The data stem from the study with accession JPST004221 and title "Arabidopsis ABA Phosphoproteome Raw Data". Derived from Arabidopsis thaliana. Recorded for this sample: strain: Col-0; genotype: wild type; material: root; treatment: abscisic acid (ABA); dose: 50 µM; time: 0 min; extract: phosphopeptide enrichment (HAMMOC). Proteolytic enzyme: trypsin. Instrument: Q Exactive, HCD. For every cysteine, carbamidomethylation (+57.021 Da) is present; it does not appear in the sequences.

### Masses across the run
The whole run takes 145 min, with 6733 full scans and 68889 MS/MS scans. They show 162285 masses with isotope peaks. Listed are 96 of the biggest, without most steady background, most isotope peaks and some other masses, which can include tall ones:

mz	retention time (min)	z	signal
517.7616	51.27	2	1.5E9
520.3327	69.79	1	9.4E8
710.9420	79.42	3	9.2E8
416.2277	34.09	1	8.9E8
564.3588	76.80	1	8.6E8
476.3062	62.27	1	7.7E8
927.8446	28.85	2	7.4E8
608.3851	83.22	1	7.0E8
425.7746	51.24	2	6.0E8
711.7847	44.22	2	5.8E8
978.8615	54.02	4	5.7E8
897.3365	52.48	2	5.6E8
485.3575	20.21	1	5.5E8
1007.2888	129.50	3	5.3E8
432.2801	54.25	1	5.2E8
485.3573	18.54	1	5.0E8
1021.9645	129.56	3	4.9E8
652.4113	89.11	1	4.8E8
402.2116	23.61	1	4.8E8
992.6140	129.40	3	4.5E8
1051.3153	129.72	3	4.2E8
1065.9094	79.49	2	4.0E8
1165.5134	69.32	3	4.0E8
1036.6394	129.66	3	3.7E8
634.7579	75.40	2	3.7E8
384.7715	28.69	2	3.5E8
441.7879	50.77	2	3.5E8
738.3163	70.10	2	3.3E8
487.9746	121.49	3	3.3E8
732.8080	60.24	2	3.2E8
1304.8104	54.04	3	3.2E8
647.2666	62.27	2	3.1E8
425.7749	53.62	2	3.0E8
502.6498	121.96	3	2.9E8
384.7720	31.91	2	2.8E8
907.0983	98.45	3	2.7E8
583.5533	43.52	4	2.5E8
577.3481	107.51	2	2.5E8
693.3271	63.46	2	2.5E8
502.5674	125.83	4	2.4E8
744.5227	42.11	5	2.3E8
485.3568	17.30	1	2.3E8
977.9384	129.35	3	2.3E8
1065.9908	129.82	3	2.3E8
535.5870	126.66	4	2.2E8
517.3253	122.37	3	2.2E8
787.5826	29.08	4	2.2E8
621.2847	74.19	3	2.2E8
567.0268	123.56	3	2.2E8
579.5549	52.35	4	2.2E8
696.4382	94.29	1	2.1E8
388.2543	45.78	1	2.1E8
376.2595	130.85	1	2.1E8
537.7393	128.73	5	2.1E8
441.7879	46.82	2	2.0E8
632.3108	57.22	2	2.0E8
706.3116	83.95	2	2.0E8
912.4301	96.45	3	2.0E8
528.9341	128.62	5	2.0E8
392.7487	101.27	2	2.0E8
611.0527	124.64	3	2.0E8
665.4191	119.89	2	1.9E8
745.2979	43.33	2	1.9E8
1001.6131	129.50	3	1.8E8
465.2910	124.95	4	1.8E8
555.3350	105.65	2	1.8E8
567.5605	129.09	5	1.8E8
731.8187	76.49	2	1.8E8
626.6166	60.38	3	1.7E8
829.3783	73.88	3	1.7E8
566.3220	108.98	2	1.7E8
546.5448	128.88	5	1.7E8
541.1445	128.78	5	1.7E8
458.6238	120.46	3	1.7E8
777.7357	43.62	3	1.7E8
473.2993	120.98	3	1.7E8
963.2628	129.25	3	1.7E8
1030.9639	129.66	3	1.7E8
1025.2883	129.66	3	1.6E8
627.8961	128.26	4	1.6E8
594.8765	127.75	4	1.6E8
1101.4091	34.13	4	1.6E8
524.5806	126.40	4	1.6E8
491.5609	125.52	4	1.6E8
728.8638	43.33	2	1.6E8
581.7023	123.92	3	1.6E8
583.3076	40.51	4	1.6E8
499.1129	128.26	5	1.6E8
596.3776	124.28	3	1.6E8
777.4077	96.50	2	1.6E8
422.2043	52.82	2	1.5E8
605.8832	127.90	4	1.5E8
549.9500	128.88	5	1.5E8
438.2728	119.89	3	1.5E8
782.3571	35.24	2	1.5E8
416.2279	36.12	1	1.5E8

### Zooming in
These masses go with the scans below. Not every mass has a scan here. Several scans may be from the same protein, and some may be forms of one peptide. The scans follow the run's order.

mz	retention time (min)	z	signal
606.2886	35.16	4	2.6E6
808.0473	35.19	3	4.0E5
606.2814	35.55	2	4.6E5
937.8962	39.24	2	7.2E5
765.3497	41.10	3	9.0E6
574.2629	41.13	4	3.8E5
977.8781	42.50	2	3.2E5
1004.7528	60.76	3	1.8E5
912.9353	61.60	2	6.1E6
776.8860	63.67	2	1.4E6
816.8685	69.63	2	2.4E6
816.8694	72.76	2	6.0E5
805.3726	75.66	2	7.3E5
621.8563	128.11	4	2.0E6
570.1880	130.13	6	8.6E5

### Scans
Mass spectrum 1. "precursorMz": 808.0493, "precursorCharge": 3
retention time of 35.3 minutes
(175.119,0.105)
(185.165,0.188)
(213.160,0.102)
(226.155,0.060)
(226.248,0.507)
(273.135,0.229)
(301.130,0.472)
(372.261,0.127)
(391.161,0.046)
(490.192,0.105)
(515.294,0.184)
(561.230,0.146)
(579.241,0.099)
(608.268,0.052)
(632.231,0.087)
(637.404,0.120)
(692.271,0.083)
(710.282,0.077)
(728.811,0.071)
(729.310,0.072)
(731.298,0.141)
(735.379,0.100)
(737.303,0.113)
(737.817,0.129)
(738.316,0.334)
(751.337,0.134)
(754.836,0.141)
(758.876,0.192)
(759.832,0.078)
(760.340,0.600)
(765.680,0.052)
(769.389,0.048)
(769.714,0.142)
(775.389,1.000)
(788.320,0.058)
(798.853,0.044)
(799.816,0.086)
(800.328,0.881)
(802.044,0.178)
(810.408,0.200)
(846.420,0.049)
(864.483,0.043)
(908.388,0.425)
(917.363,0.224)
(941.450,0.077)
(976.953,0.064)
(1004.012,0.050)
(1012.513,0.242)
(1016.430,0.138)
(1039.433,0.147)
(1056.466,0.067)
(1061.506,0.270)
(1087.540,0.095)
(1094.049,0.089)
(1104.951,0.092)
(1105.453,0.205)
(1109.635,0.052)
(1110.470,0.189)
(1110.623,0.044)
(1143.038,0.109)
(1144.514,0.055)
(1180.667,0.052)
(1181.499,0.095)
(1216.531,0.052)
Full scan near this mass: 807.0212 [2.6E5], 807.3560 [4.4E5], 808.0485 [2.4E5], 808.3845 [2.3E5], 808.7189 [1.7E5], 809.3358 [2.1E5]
Peptide call: HYSEDVGEVQASQEKPVS[Phospho]PKK
Match probability: 0.99
Annotated peaks:
775.389 → prec-H3PO4+++
301.130 → b2+
1061.506 → y19++
1012.513 → y19-H3PO4++
273.135 → a2+
917.363 → b8+
802.044 → prec-H2O+++
731.298 → b6+
1016.430 → b9+
372.261 → y3+
637.404 → y6-H3PO4+
1143.038 → y20++
735.379 → y6+
1094.049 → y20-H3PO4++
632.231 → b5+
976.953 → b18-H3PO4++
788.320 → b7+
1180.667 → y11-H3PO4+
608.268 → b11++
1109.635 → y10-H3PO4+
846.420 → y15++

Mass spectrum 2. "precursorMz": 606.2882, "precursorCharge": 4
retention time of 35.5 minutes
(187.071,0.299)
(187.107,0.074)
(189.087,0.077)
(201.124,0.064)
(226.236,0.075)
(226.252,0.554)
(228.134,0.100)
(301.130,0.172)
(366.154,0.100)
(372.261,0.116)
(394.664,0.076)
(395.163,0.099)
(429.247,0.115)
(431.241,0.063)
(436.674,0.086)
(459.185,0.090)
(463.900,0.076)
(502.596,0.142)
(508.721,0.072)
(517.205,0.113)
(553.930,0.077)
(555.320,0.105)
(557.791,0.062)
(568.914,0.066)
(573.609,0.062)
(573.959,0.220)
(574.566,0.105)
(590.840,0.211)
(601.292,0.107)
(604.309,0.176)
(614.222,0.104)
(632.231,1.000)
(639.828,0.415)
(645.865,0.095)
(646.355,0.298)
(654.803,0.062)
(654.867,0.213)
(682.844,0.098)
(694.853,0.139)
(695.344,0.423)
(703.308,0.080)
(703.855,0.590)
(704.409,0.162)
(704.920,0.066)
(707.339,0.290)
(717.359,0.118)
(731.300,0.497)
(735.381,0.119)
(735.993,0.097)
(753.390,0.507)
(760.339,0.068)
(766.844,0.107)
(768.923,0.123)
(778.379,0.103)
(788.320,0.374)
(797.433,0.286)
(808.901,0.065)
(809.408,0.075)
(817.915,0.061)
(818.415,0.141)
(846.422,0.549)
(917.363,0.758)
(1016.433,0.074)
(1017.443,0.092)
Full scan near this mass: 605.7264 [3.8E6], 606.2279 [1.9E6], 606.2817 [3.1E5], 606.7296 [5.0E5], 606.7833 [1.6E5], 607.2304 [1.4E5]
Same neutral mass as scan 1, at another charge and at about the same time. Shared peaks include that scan's b5+, b6+, b7+, b8+, b9+, y3+, y6+ and y15++.
Peptide call: HYSEDVGEVQASQEKPVS[Phospho]PKK
Match probability: 0.98
Annotated peaks:
632.231 → b5+
917.363 → b8+
703.855 → y12++
846.422 → y15++
753.390 → y13++
731.300 → b6+
695.344 → y12-NH3++
639.828 → y11++
788.320 → b7+
187.071 → GE internal
797.433 → y15-H3PO4++
654.867 → y12-H3PO4++
590.840 → y11-H3PO4++
604.309 → y10++
301.130 → b2+
502.596 → y13+++
694.853 → y12-H2O++
768.923 → y14-H3PO4++
735.381 → y6+
372.261 → y3+
517.205 → b4+
555.320 → y10-H3PO4++
614.222 → b5-H2O+
228.134 → VQ internal
366.154 → b6++
1017.443 → b9+ 13C
459.185 → b8++
703.308 → a6+
394.664 → b7++
809.408 → y14-H2O++ 13C
1016.433 → b9+
508.721 → b9++
808.901 → y14-H2O++
817.915 → y14++

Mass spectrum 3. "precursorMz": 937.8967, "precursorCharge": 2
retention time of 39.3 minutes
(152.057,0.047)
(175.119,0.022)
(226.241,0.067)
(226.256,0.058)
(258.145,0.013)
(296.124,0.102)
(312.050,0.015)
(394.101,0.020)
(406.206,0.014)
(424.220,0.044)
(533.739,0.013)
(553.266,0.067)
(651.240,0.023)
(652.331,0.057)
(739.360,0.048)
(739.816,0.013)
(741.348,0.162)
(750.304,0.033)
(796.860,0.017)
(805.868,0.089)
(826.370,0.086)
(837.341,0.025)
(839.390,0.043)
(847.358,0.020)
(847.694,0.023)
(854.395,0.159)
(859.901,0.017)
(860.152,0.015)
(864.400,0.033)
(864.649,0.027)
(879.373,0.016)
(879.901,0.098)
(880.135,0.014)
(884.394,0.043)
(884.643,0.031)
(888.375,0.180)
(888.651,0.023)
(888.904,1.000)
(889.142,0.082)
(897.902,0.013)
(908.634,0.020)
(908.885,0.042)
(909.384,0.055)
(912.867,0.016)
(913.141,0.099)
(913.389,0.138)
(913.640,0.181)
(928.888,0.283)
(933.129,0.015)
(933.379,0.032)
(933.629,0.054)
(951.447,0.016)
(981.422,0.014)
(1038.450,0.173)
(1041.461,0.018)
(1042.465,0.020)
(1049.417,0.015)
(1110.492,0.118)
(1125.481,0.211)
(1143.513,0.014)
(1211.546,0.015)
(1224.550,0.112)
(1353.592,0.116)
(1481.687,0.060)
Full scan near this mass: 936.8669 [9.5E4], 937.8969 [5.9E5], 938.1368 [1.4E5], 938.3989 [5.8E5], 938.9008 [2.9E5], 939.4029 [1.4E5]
Peptide call: S[Phospho]PEKEVSPDSGEFGSSR
Match probability: 0.99
Annotated peaks:
888.904 → prec-H3PO4++
928.888 → prec-H2O++
1125.481 → y11+
1038.450 → y10+
741.348 → y14++
854.395 → y16++
1353.592 → y13+
1224.550 → y12+
296.124 → b3-H3PO4+
805.868 → y15++
826.370 → y8+
1481.687 → y14+
652.331 → b6-H3PO4+
739.360 → b7-H3PO4+
424.220 → b4-H3PO4+
750.304 → b6+
837.341 → b7+
651.240 → b5+
175.119 → y1+
394.101 → b3+
796.860 → y15-H2O++
951.447 → b9-H3PO4+
1049.417 → b9+
406.206 → y4+
258.145 → EK internal

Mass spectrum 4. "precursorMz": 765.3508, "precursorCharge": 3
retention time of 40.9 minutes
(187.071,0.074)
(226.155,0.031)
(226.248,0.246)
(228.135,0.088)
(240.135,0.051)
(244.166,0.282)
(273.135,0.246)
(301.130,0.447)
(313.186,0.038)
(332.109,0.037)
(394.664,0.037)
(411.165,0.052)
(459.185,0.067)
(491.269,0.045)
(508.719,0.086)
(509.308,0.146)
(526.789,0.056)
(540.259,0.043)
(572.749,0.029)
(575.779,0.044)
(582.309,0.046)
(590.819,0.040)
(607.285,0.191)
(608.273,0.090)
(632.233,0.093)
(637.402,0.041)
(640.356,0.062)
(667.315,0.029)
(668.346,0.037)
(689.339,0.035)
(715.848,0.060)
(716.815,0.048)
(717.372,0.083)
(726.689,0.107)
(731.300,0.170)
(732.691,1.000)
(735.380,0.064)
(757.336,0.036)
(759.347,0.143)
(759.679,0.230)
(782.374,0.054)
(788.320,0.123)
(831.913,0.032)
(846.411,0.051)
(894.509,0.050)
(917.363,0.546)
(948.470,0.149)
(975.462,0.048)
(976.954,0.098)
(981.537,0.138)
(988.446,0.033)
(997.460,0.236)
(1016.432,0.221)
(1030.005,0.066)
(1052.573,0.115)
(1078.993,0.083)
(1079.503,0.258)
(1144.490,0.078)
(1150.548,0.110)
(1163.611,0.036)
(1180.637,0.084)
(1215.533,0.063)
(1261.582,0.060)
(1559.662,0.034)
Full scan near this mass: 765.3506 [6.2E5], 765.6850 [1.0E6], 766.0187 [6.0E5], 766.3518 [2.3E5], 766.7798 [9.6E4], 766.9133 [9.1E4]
Against scan 2, the neutral mass is about 128.09 Da lighter. Shared peaks include that scan's b5+, b6+, b7+, b7++, b8+, b8++, b9+ and b9++. Moved by the same mass, divided by the ion's charge: that scan's y3+ to 244.166 (y2+ here), y6+ to 607.285 (y5+ here), y10++ to 540.259 (y9++ here), y11++ to 575.779 (y10++ here), y13++ to 689.339 (y12++ here).
Peptide call: HYSEDVGEVQASQEKPVS[Phospho]PK
Match probability: 0.99
Annotated peaks:
732.691 → prec-H3PO4+++
917.363 → b8+
301.130 → b2+
244.166 → y2+
273.135 → a2+
997.460 → y18++
759.679 → prec-NH3+++
1016.432 → b9+
607.285 → y5+
731.300 → b6+
948.470 → y18-H3PO4++
509.308 → y5-H3PO4+
759.347 → prec-H2O+++
981.537 → y9-H3PO4+
788.320 → b7+
1052.573 → y10-H3PO4+
1150.548 → y10+
976.954 → b18-H3PO4++
632.233 → b5+
608.273 → b11++
228.135 → VQ internal
508.719 → b9++
1180.637 → y11-H3PO4+
1078.993 → y19++
717.372 → y6-H2O+
1144.490 → b10+
187.071 → GE internal
459.185 → b8++
1030.005 → y19-H3PO4++
735.380 → y6+
1215.533 → b11+
640.356 → y12-H3PO4++
1261.582 → y11-NH3+
526.789 → y10-H3PO4++
782.374 → y14++
411.165 → y3+
846.411 → y7-H2O+
894.509 → y8-H3PO4+
975.462 → y8-NH3+
491.269 → y9-H3PO4++
575.779 → y10++
540.259 → y9++
637.402 → y6-H3PO4+
590.819 → y11-H3PO4++
313.186 → y3-H3PO4+
394.664 → b7++
332.109 → SED internal
689.339 → y12++
1559.662 → b14+
988.446 → y18-H2O++
831.913 → y15++
226.155 → y2-H2O+
572.749 → b10++

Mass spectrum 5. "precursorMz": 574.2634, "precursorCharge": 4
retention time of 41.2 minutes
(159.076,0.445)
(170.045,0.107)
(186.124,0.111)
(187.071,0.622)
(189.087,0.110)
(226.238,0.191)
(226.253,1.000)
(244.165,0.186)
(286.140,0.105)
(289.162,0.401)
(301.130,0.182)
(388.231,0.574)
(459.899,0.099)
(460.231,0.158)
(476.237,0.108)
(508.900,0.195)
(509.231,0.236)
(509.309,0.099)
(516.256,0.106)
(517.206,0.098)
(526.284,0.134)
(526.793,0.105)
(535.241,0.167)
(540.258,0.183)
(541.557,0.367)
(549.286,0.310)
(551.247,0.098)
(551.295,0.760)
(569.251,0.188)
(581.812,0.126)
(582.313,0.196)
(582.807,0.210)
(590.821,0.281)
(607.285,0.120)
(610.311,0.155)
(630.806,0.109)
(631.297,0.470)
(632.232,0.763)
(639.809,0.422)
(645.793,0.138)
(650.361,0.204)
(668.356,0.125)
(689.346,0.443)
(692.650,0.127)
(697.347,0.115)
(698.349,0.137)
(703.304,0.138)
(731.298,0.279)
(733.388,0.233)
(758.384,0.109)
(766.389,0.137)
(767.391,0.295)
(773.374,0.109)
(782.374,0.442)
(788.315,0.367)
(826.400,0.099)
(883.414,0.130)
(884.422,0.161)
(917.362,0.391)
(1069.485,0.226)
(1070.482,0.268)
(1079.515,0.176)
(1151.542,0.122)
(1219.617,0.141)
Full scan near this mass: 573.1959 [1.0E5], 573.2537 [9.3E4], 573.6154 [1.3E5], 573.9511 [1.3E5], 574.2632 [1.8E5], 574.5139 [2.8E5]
Same neutral mass as scan 4, at another charge and at about the same time. Recurring here: that scan's b6+, b7+, b8+, y2+, y5+, y9++, y12++ and y14++.
Peptide call: HYSEDVGEVQASQEKPVS[Phospho]PK
Match probability: 0.98
Annotated peaks:
632.232 → b5+
631.297 → y11-NH3++
689.346 → y12++
782.374 → y14++
639.809 → y11++
917.362 → b8+
788.315 → b7+
590.821 → y11-H3PO4++
731.298 → b6+
1070.482 → y19-NH3++
733.388 → y14-H3PO4++
244.165 → y2+
540.258 → y9++
301.130 → b2+
1079.515 → y9+
460.231 → y12+++ 13C
703.304 → a6+
607.285 → y5+
630.806 → y11-H2O++
773.374 → y14-H2O++
286.140 → VGE internal
526.793 → y10-H3PO4++
459.899 → y12+++
509.309 → y5-H3PO4+
517.206 → b4+

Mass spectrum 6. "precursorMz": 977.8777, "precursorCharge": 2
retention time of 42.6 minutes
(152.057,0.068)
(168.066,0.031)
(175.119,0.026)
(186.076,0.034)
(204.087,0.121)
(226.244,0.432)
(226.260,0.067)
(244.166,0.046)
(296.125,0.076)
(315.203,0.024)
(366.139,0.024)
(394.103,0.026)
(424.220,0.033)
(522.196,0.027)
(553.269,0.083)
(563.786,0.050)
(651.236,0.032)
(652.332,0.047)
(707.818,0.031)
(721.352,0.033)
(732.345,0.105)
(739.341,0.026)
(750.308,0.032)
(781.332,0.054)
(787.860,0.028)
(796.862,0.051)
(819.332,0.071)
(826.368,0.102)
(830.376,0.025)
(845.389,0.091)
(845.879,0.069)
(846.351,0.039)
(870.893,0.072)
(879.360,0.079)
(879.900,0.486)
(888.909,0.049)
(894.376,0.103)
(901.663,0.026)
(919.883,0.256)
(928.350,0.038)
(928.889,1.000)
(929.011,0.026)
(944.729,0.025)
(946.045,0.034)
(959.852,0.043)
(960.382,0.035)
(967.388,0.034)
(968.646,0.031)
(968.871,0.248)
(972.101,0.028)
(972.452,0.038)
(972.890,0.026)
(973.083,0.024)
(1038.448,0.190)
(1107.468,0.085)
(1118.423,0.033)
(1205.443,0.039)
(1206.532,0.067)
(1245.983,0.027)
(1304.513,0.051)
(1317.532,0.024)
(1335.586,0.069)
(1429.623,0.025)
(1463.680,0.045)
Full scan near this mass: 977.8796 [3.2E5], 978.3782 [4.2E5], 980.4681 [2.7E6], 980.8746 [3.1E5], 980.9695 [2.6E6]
Relative to scan 3, the neutral mass is about 79.96 Da heavier. Shared peaks include that scan's b3+, b5+, b6+, y1+, y8+ and y10+. Shifted by that mass, divided by the ion's charge: scan 3's y11+ to 1205.443, y12+ to 1304.513, y14++ to 781.332, y16++ to 894.376.
Peptide call: S[Phospho]PEKEVS[Phospho]PDSGEFGSSR
Match probability: 0.99
Annotated peaks:
928.889 → prec-H3PO4++
968.871 → prec-H2O++
1038.448 → y10+
732.345 → y14-H3PO4++
894.376 → y16++
826.368 → y8+
845.389 → y16-H3PO4++
1107.468 → y11-H3PO4+
553.269 → y5+
296.125 → b3-H3PO4+
819.332 → b7-H3PO4+
1335.586 → y13-H3PO4+
1206.532 → y12-H3PO4+
781.332 → y14++
1304.513 → y12+
796.862 → y15-H3PO4++
652.332 → b6-H3PO4+
1463.680 → y14-H3PO4+
1205.443 → y11+
424.220 → b4-H3PO4+
651.236 → b5+
750.308 → b6+
522.196 → b4+
175.119 → y1+
394.103 → b3+
739.341 → y7+

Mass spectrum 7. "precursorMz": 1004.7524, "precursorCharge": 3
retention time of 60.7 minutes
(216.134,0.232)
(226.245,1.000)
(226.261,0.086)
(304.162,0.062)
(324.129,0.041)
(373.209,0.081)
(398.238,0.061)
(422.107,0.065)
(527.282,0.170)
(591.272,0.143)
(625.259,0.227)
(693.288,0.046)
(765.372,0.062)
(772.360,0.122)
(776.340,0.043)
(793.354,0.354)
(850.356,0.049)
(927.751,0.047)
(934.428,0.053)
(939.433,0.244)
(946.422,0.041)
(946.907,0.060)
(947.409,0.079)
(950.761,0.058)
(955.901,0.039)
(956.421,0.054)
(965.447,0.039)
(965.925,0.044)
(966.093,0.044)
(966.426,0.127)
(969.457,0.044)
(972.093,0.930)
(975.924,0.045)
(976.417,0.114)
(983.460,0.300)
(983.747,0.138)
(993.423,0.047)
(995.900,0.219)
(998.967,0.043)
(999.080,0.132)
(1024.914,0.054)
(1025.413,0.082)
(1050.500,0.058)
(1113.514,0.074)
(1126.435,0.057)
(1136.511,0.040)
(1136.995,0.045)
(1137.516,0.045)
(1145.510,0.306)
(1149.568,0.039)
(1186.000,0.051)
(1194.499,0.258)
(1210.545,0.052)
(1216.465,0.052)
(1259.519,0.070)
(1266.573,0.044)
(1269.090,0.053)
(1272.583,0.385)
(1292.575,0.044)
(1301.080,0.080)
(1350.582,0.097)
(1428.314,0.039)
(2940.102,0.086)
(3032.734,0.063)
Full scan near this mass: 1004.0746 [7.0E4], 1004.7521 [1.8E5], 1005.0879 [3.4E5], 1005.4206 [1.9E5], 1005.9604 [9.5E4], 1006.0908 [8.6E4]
Peptide call: SKS[Phospho]LEPLEAEQAVS[Phospho]EKEM[Oxidation]GSDGTEER
Match probability: 0.85
Annotated peaks:
972.093 → prec-H3PO4+++
1145.510 → y21-H3PO4++
1194.499 → y21++
216.134 → b2+
625.259 → b5+
527.282 → b5-H3PO4+
591.272 → y5+
999.080 → prec-NH3+++
1025.413 → y18++ 13C
947.409 → b8-NH3+
304.162 → y2+
398.238 → b4-H3PO4+
1126.435 → y10+
1024.914 → y18++
850.356 → y8+
975.924 → y18-H3PO4++
1266.573 → y23-H3PO4++
1292.575 → b11+
776.340 → y14-H3PO4++
946.422 → b8-H2O+

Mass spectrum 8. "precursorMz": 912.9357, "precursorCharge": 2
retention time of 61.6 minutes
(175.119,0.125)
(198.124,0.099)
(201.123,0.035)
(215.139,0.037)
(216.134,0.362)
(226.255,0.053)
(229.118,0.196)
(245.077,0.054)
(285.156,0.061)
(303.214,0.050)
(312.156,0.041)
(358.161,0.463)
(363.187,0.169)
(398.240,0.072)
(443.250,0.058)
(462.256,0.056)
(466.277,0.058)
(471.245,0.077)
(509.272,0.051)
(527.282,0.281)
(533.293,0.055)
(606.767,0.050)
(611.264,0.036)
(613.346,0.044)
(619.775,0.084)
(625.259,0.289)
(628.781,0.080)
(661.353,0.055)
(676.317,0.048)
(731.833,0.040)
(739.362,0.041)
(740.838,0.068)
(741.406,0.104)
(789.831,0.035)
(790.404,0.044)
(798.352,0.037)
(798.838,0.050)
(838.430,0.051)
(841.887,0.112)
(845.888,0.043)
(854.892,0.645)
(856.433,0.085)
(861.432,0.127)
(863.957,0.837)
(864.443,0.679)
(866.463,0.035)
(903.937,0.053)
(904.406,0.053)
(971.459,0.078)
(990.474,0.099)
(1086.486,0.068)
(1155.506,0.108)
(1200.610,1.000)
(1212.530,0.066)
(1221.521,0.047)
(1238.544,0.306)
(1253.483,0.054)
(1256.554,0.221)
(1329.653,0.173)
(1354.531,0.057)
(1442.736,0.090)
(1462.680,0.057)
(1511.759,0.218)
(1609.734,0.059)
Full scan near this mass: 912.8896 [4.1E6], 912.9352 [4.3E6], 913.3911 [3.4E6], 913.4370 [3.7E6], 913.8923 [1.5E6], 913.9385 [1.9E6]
Peptide call: SKS[Phospho]LEPLEAEQAVSEK
Match probability: 0.95
Annotated peaks:
1200.610 → y11+
216.134 → b2+
625.259 → b5+
527.282 → b5-H3PO4+
1511.759 → y14-H3PO4+
1329.653 → y12+
363.187 → y3+
861.432 → y8+
198.124 → b2-H2O+
990.474 → y9+
1442.736 → y13+
398.240 → b4-H3PO4+
285.156 → b3-H3PO4+
1609.734 → y14+
1462.680 → b13+
462.256 → y4+
533.293 → y5+
661.353 → y6+
903.937 → prec-H2O++
866.463 → b8-H3PO4+

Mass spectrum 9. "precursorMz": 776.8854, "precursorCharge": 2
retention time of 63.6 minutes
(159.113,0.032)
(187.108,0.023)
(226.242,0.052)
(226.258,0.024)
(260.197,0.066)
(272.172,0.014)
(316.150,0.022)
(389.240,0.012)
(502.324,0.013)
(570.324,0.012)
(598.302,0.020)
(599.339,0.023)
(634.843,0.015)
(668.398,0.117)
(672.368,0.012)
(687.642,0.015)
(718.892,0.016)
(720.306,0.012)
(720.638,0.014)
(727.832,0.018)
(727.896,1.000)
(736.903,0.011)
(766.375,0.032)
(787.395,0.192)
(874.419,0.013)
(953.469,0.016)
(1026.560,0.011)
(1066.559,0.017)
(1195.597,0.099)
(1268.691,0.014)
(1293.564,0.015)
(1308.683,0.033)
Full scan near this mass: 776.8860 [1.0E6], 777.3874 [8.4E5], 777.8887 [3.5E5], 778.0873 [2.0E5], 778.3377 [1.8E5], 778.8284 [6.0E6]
Peptide call: SVELSRDPS[Phospho]LEIK
Match probability: 0.99
Annotated peaks:
727.896 → prec-H3PO4++
787.395 → b7+
668.398 → y6-H3PO4+
1195.597 → b11-H3PO4+
260.197 → y2+
1308.683 → b12-H3PO4+
766.375 → y6+
159.113 → a2+
187.108 → b2+
316.150 → b3+
598.302 → b11-H3PO4++
1066.559 → b10-H3PO4+
953.469 → b9-H3PO4+
1293.564 → b11+
634.843 → y11-H3PO4++
1268.691 → y11-H3PO4+
502.324 → y4+
672.368 → b6+
570.324 → y10-H3PO4++
389.240 → y3+
1026.560 → y9-H3PO4+

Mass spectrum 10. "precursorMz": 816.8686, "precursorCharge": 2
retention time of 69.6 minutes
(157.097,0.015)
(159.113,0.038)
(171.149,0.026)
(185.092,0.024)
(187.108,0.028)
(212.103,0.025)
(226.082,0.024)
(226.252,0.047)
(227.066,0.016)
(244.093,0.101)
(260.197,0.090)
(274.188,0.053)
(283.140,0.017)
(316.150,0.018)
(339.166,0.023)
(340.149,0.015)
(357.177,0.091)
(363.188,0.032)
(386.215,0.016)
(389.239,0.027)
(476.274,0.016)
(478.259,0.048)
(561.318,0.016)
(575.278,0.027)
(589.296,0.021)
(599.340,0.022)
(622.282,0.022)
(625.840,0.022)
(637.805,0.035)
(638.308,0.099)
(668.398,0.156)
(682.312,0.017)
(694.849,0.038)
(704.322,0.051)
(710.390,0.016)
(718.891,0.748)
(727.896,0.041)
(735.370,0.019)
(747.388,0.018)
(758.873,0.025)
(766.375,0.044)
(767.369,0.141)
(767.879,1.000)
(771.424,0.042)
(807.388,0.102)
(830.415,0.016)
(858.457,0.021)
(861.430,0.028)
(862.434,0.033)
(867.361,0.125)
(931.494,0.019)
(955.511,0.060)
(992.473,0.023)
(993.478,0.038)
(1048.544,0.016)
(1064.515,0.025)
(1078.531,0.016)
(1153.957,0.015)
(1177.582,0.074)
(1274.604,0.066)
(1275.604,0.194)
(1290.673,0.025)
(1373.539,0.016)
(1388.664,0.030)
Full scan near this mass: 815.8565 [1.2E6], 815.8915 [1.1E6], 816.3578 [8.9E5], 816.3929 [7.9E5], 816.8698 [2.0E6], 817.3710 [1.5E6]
Compared with scan 9, this peptide measures about 79.97 Da heavier. The peaks in common include scan 9's b2+, b3+, y2+, y3+ and y6+. Moved by the same mass: scan 9's b7+ to 867.361, b11+ to 1373.539.
Peptide call: SVELS[Phospho]RDPS[Phospho]LEIK
Match probability: 0.95
Annotated peaks:
767.879 → prec-H3PO4++
668.398 → y6-H3PO4+
867.361 → b7+
260.197 → y2+
766.375 → y6+
159.113 → a2+
187.108 → b2+
389.239 → y3+
316.150 → b3+
1373.539 → b11+
Probable co-eluting peptide: QDLPNAMNAAEITDK/2 at m/z 815.89, with b2+ 244.093, b3+ 357.177, y3+ 363.188, y4+ 476.274, y7+ 747.388, y8+ 861.430, y9+ 992.473, y12+ 1274.604

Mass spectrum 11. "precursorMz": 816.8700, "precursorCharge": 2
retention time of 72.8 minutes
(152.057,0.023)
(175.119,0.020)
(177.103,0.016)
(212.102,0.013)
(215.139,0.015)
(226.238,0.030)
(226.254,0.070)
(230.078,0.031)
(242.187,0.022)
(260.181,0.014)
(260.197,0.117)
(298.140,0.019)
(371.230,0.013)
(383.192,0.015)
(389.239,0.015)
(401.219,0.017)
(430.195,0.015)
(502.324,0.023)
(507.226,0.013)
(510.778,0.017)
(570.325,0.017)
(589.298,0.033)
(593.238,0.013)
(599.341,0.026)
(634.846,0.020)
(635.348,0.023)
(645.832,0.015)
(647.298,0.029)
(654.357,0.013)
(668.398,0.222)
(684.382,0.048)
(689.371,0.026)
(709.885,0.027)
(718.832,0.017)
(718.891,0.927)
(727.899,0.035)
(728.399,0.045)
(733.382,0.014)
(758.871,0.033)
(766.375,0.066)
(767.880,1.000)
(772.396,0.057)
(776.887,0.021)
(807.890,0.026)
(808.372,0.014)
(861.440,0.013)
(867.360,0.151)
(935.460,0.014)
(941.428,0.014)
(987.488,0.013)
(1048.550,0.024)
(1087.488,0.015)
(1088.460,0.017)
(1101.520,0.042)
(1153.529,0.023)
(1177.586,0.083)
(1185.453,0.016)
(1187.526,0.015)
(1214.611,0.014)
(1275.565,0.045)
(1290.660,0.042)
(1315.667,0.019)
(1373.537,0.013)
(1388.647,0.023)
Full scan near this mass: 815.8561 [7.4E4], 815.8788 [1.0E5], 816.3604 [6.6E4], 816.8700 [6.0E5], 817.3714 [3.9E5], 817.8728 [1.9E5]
The same precursor as scan 10, but 3 min later. A modification may sit on another residue here, which would move the fragments between the two sites. Shared peaks include that scan's b7+, b11+, y2+, y3+ and y6+.
Peptide call: S[Phospho]VELSRDPS[Phospho]LEIK
Match probability: 0.99
Annotated peaks:
767.880 → prec-H3PO4++
668.398 → y6-H3PO4+
867.360 → b7+
260.197 → y2+
766.375 → y6+
684.382 → y12-H3PO4++
1275.565 → b11-H3PO4+
635.348 → y11-H3PO4++ 13C
1388.647 → b12-H3PO4+
502.324 → y4+
242.187 → y2-H2O+
634.846 → y11-H3PO4++
298.140 → b3-H3PO4+
570.325 → y10-H3PO4++
389.239 → y3+
1373.537 → b11+
371.230 → y3-H2O+
654.357 → b6-H3PO4+

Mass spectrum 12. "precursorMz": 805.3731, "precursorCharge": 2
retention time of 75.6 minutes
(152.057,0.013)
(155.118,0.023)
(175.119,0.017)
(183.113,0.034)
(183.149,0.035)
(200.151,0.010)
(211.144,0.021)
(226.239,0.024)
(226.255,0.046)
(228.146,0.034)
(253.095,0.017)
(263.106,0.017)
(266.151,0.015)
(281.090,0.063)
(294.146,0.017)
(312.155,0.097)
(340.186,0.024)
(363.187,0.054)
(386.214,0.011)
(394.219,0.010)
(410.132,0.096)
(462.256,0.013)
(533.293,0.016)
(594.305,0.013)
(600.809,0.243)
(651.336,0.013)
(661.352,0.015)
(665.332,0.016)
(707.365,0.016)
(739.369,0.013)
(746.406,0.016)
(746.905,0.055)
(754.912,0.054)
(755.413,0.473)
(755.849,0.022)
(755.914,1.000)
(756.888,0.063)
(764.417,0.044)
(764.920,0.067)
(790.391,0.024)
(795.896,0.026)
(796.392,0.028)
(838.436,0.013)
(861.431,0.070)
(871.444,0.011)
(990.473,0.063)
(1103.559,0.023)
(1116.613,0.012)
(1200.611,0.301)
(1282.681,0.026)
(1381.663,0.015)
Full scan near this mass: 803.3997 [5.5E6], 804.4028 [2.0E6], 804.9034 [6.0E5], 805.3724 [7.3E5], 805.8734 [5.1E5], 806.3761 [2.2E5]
Against scan 8, this peptide measures about 215.13 Da lighter. Recurring here: scan 8's y3+, y4+, y5+, y6+, y8+, y9+ and y11+. Shifted by that mass: that scan's b5+ to 410.132 (b3+ here).
Peptide call: S[Phospho]LEPLEAEQAVSEK
Match probability: 0.99
Annotated peaks:
1200.611 → y11+
600.809 → y11++
312.155 → b3-H3PO4+
410.132 → b3+
861.431 → y8+
281.090 → b2+
990.473 → y9+
363.187 → y3+
183.113 → b2-H3PO4+
340.186 → LEP internal
790.391 → y7+
1103.559 → y10+
253.095 → a2+
533.293 → y5+
665.332 → y12++
661.352 → y6+
651.336 → b6-H3PO4+
462.256 → y4+

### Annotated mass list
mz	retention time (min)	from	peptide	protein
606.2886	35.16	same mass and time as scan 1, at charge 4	HYSEDVGEVQASQEKPVS[Phospho]PKK	CIP7
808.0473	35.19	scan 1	HYSEDVGEVQASQEKPVS[Phospho]PKK	CIP7
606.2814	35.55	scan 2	HYSEDVGEVQASQEKPVS[Phospho]PKK	CIP7
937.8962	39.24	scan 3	S[Phospho]PEKEVSPDSGEFGSSR	hypothetical protein (A0A7G2EE86)
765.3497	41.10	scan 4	HYSEDVGEVQASQEKPVS[Phospho]PK	CIP7
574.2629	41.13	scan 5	HYSEDVGEVQASQEKPVS[Phospho]PK	CIP7
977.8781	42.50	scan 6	S[Phospho]PEKEVS[Phospho]PDSGEFGSSR	hypothetical protein (A0A7G2EE86)
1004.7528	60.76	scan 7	SKS[Phospho]LEPLEAEQAVS[Phospho]EKEM[Oxidation]GSDGTEER	hypothetical protein (A0A7G2EE86)
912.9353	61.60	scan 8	SKS[Phospho]LEPLEAEQAVSEK	hypothetical protein (A0A7G2EE86)
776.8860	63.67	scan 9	SVELSRDPS[Phospho]LEIK	CIP7
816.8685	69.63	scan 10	SVELS[Phospho]RDPS[Phospho]LEIK	CIP7
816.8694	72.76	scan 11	S[Phospho]VELSRDPS[Phospho]LEIK	CIP7
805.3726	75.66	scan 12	S[Phospho]LEPLEAEQAVSEK	hypothetical protein (A0A7G2EE86)
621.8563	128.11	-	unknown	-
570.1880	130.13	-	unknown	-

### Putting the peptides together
- Scans 1, 2, 4, 5, 9, 10 and 11: 3 peptides of COP1-interacting protein 7 (CIP7, O80386). These scans cover residues 879-891 and 975-995 of its 1058 residues.
- Scans 3, 6, 7, 8 and 12: 4 peptides of hypothetical protein (AT9943_LOCUS7823, A0A7G2EE86). These scans cover residues 419-461 of its 891 residues.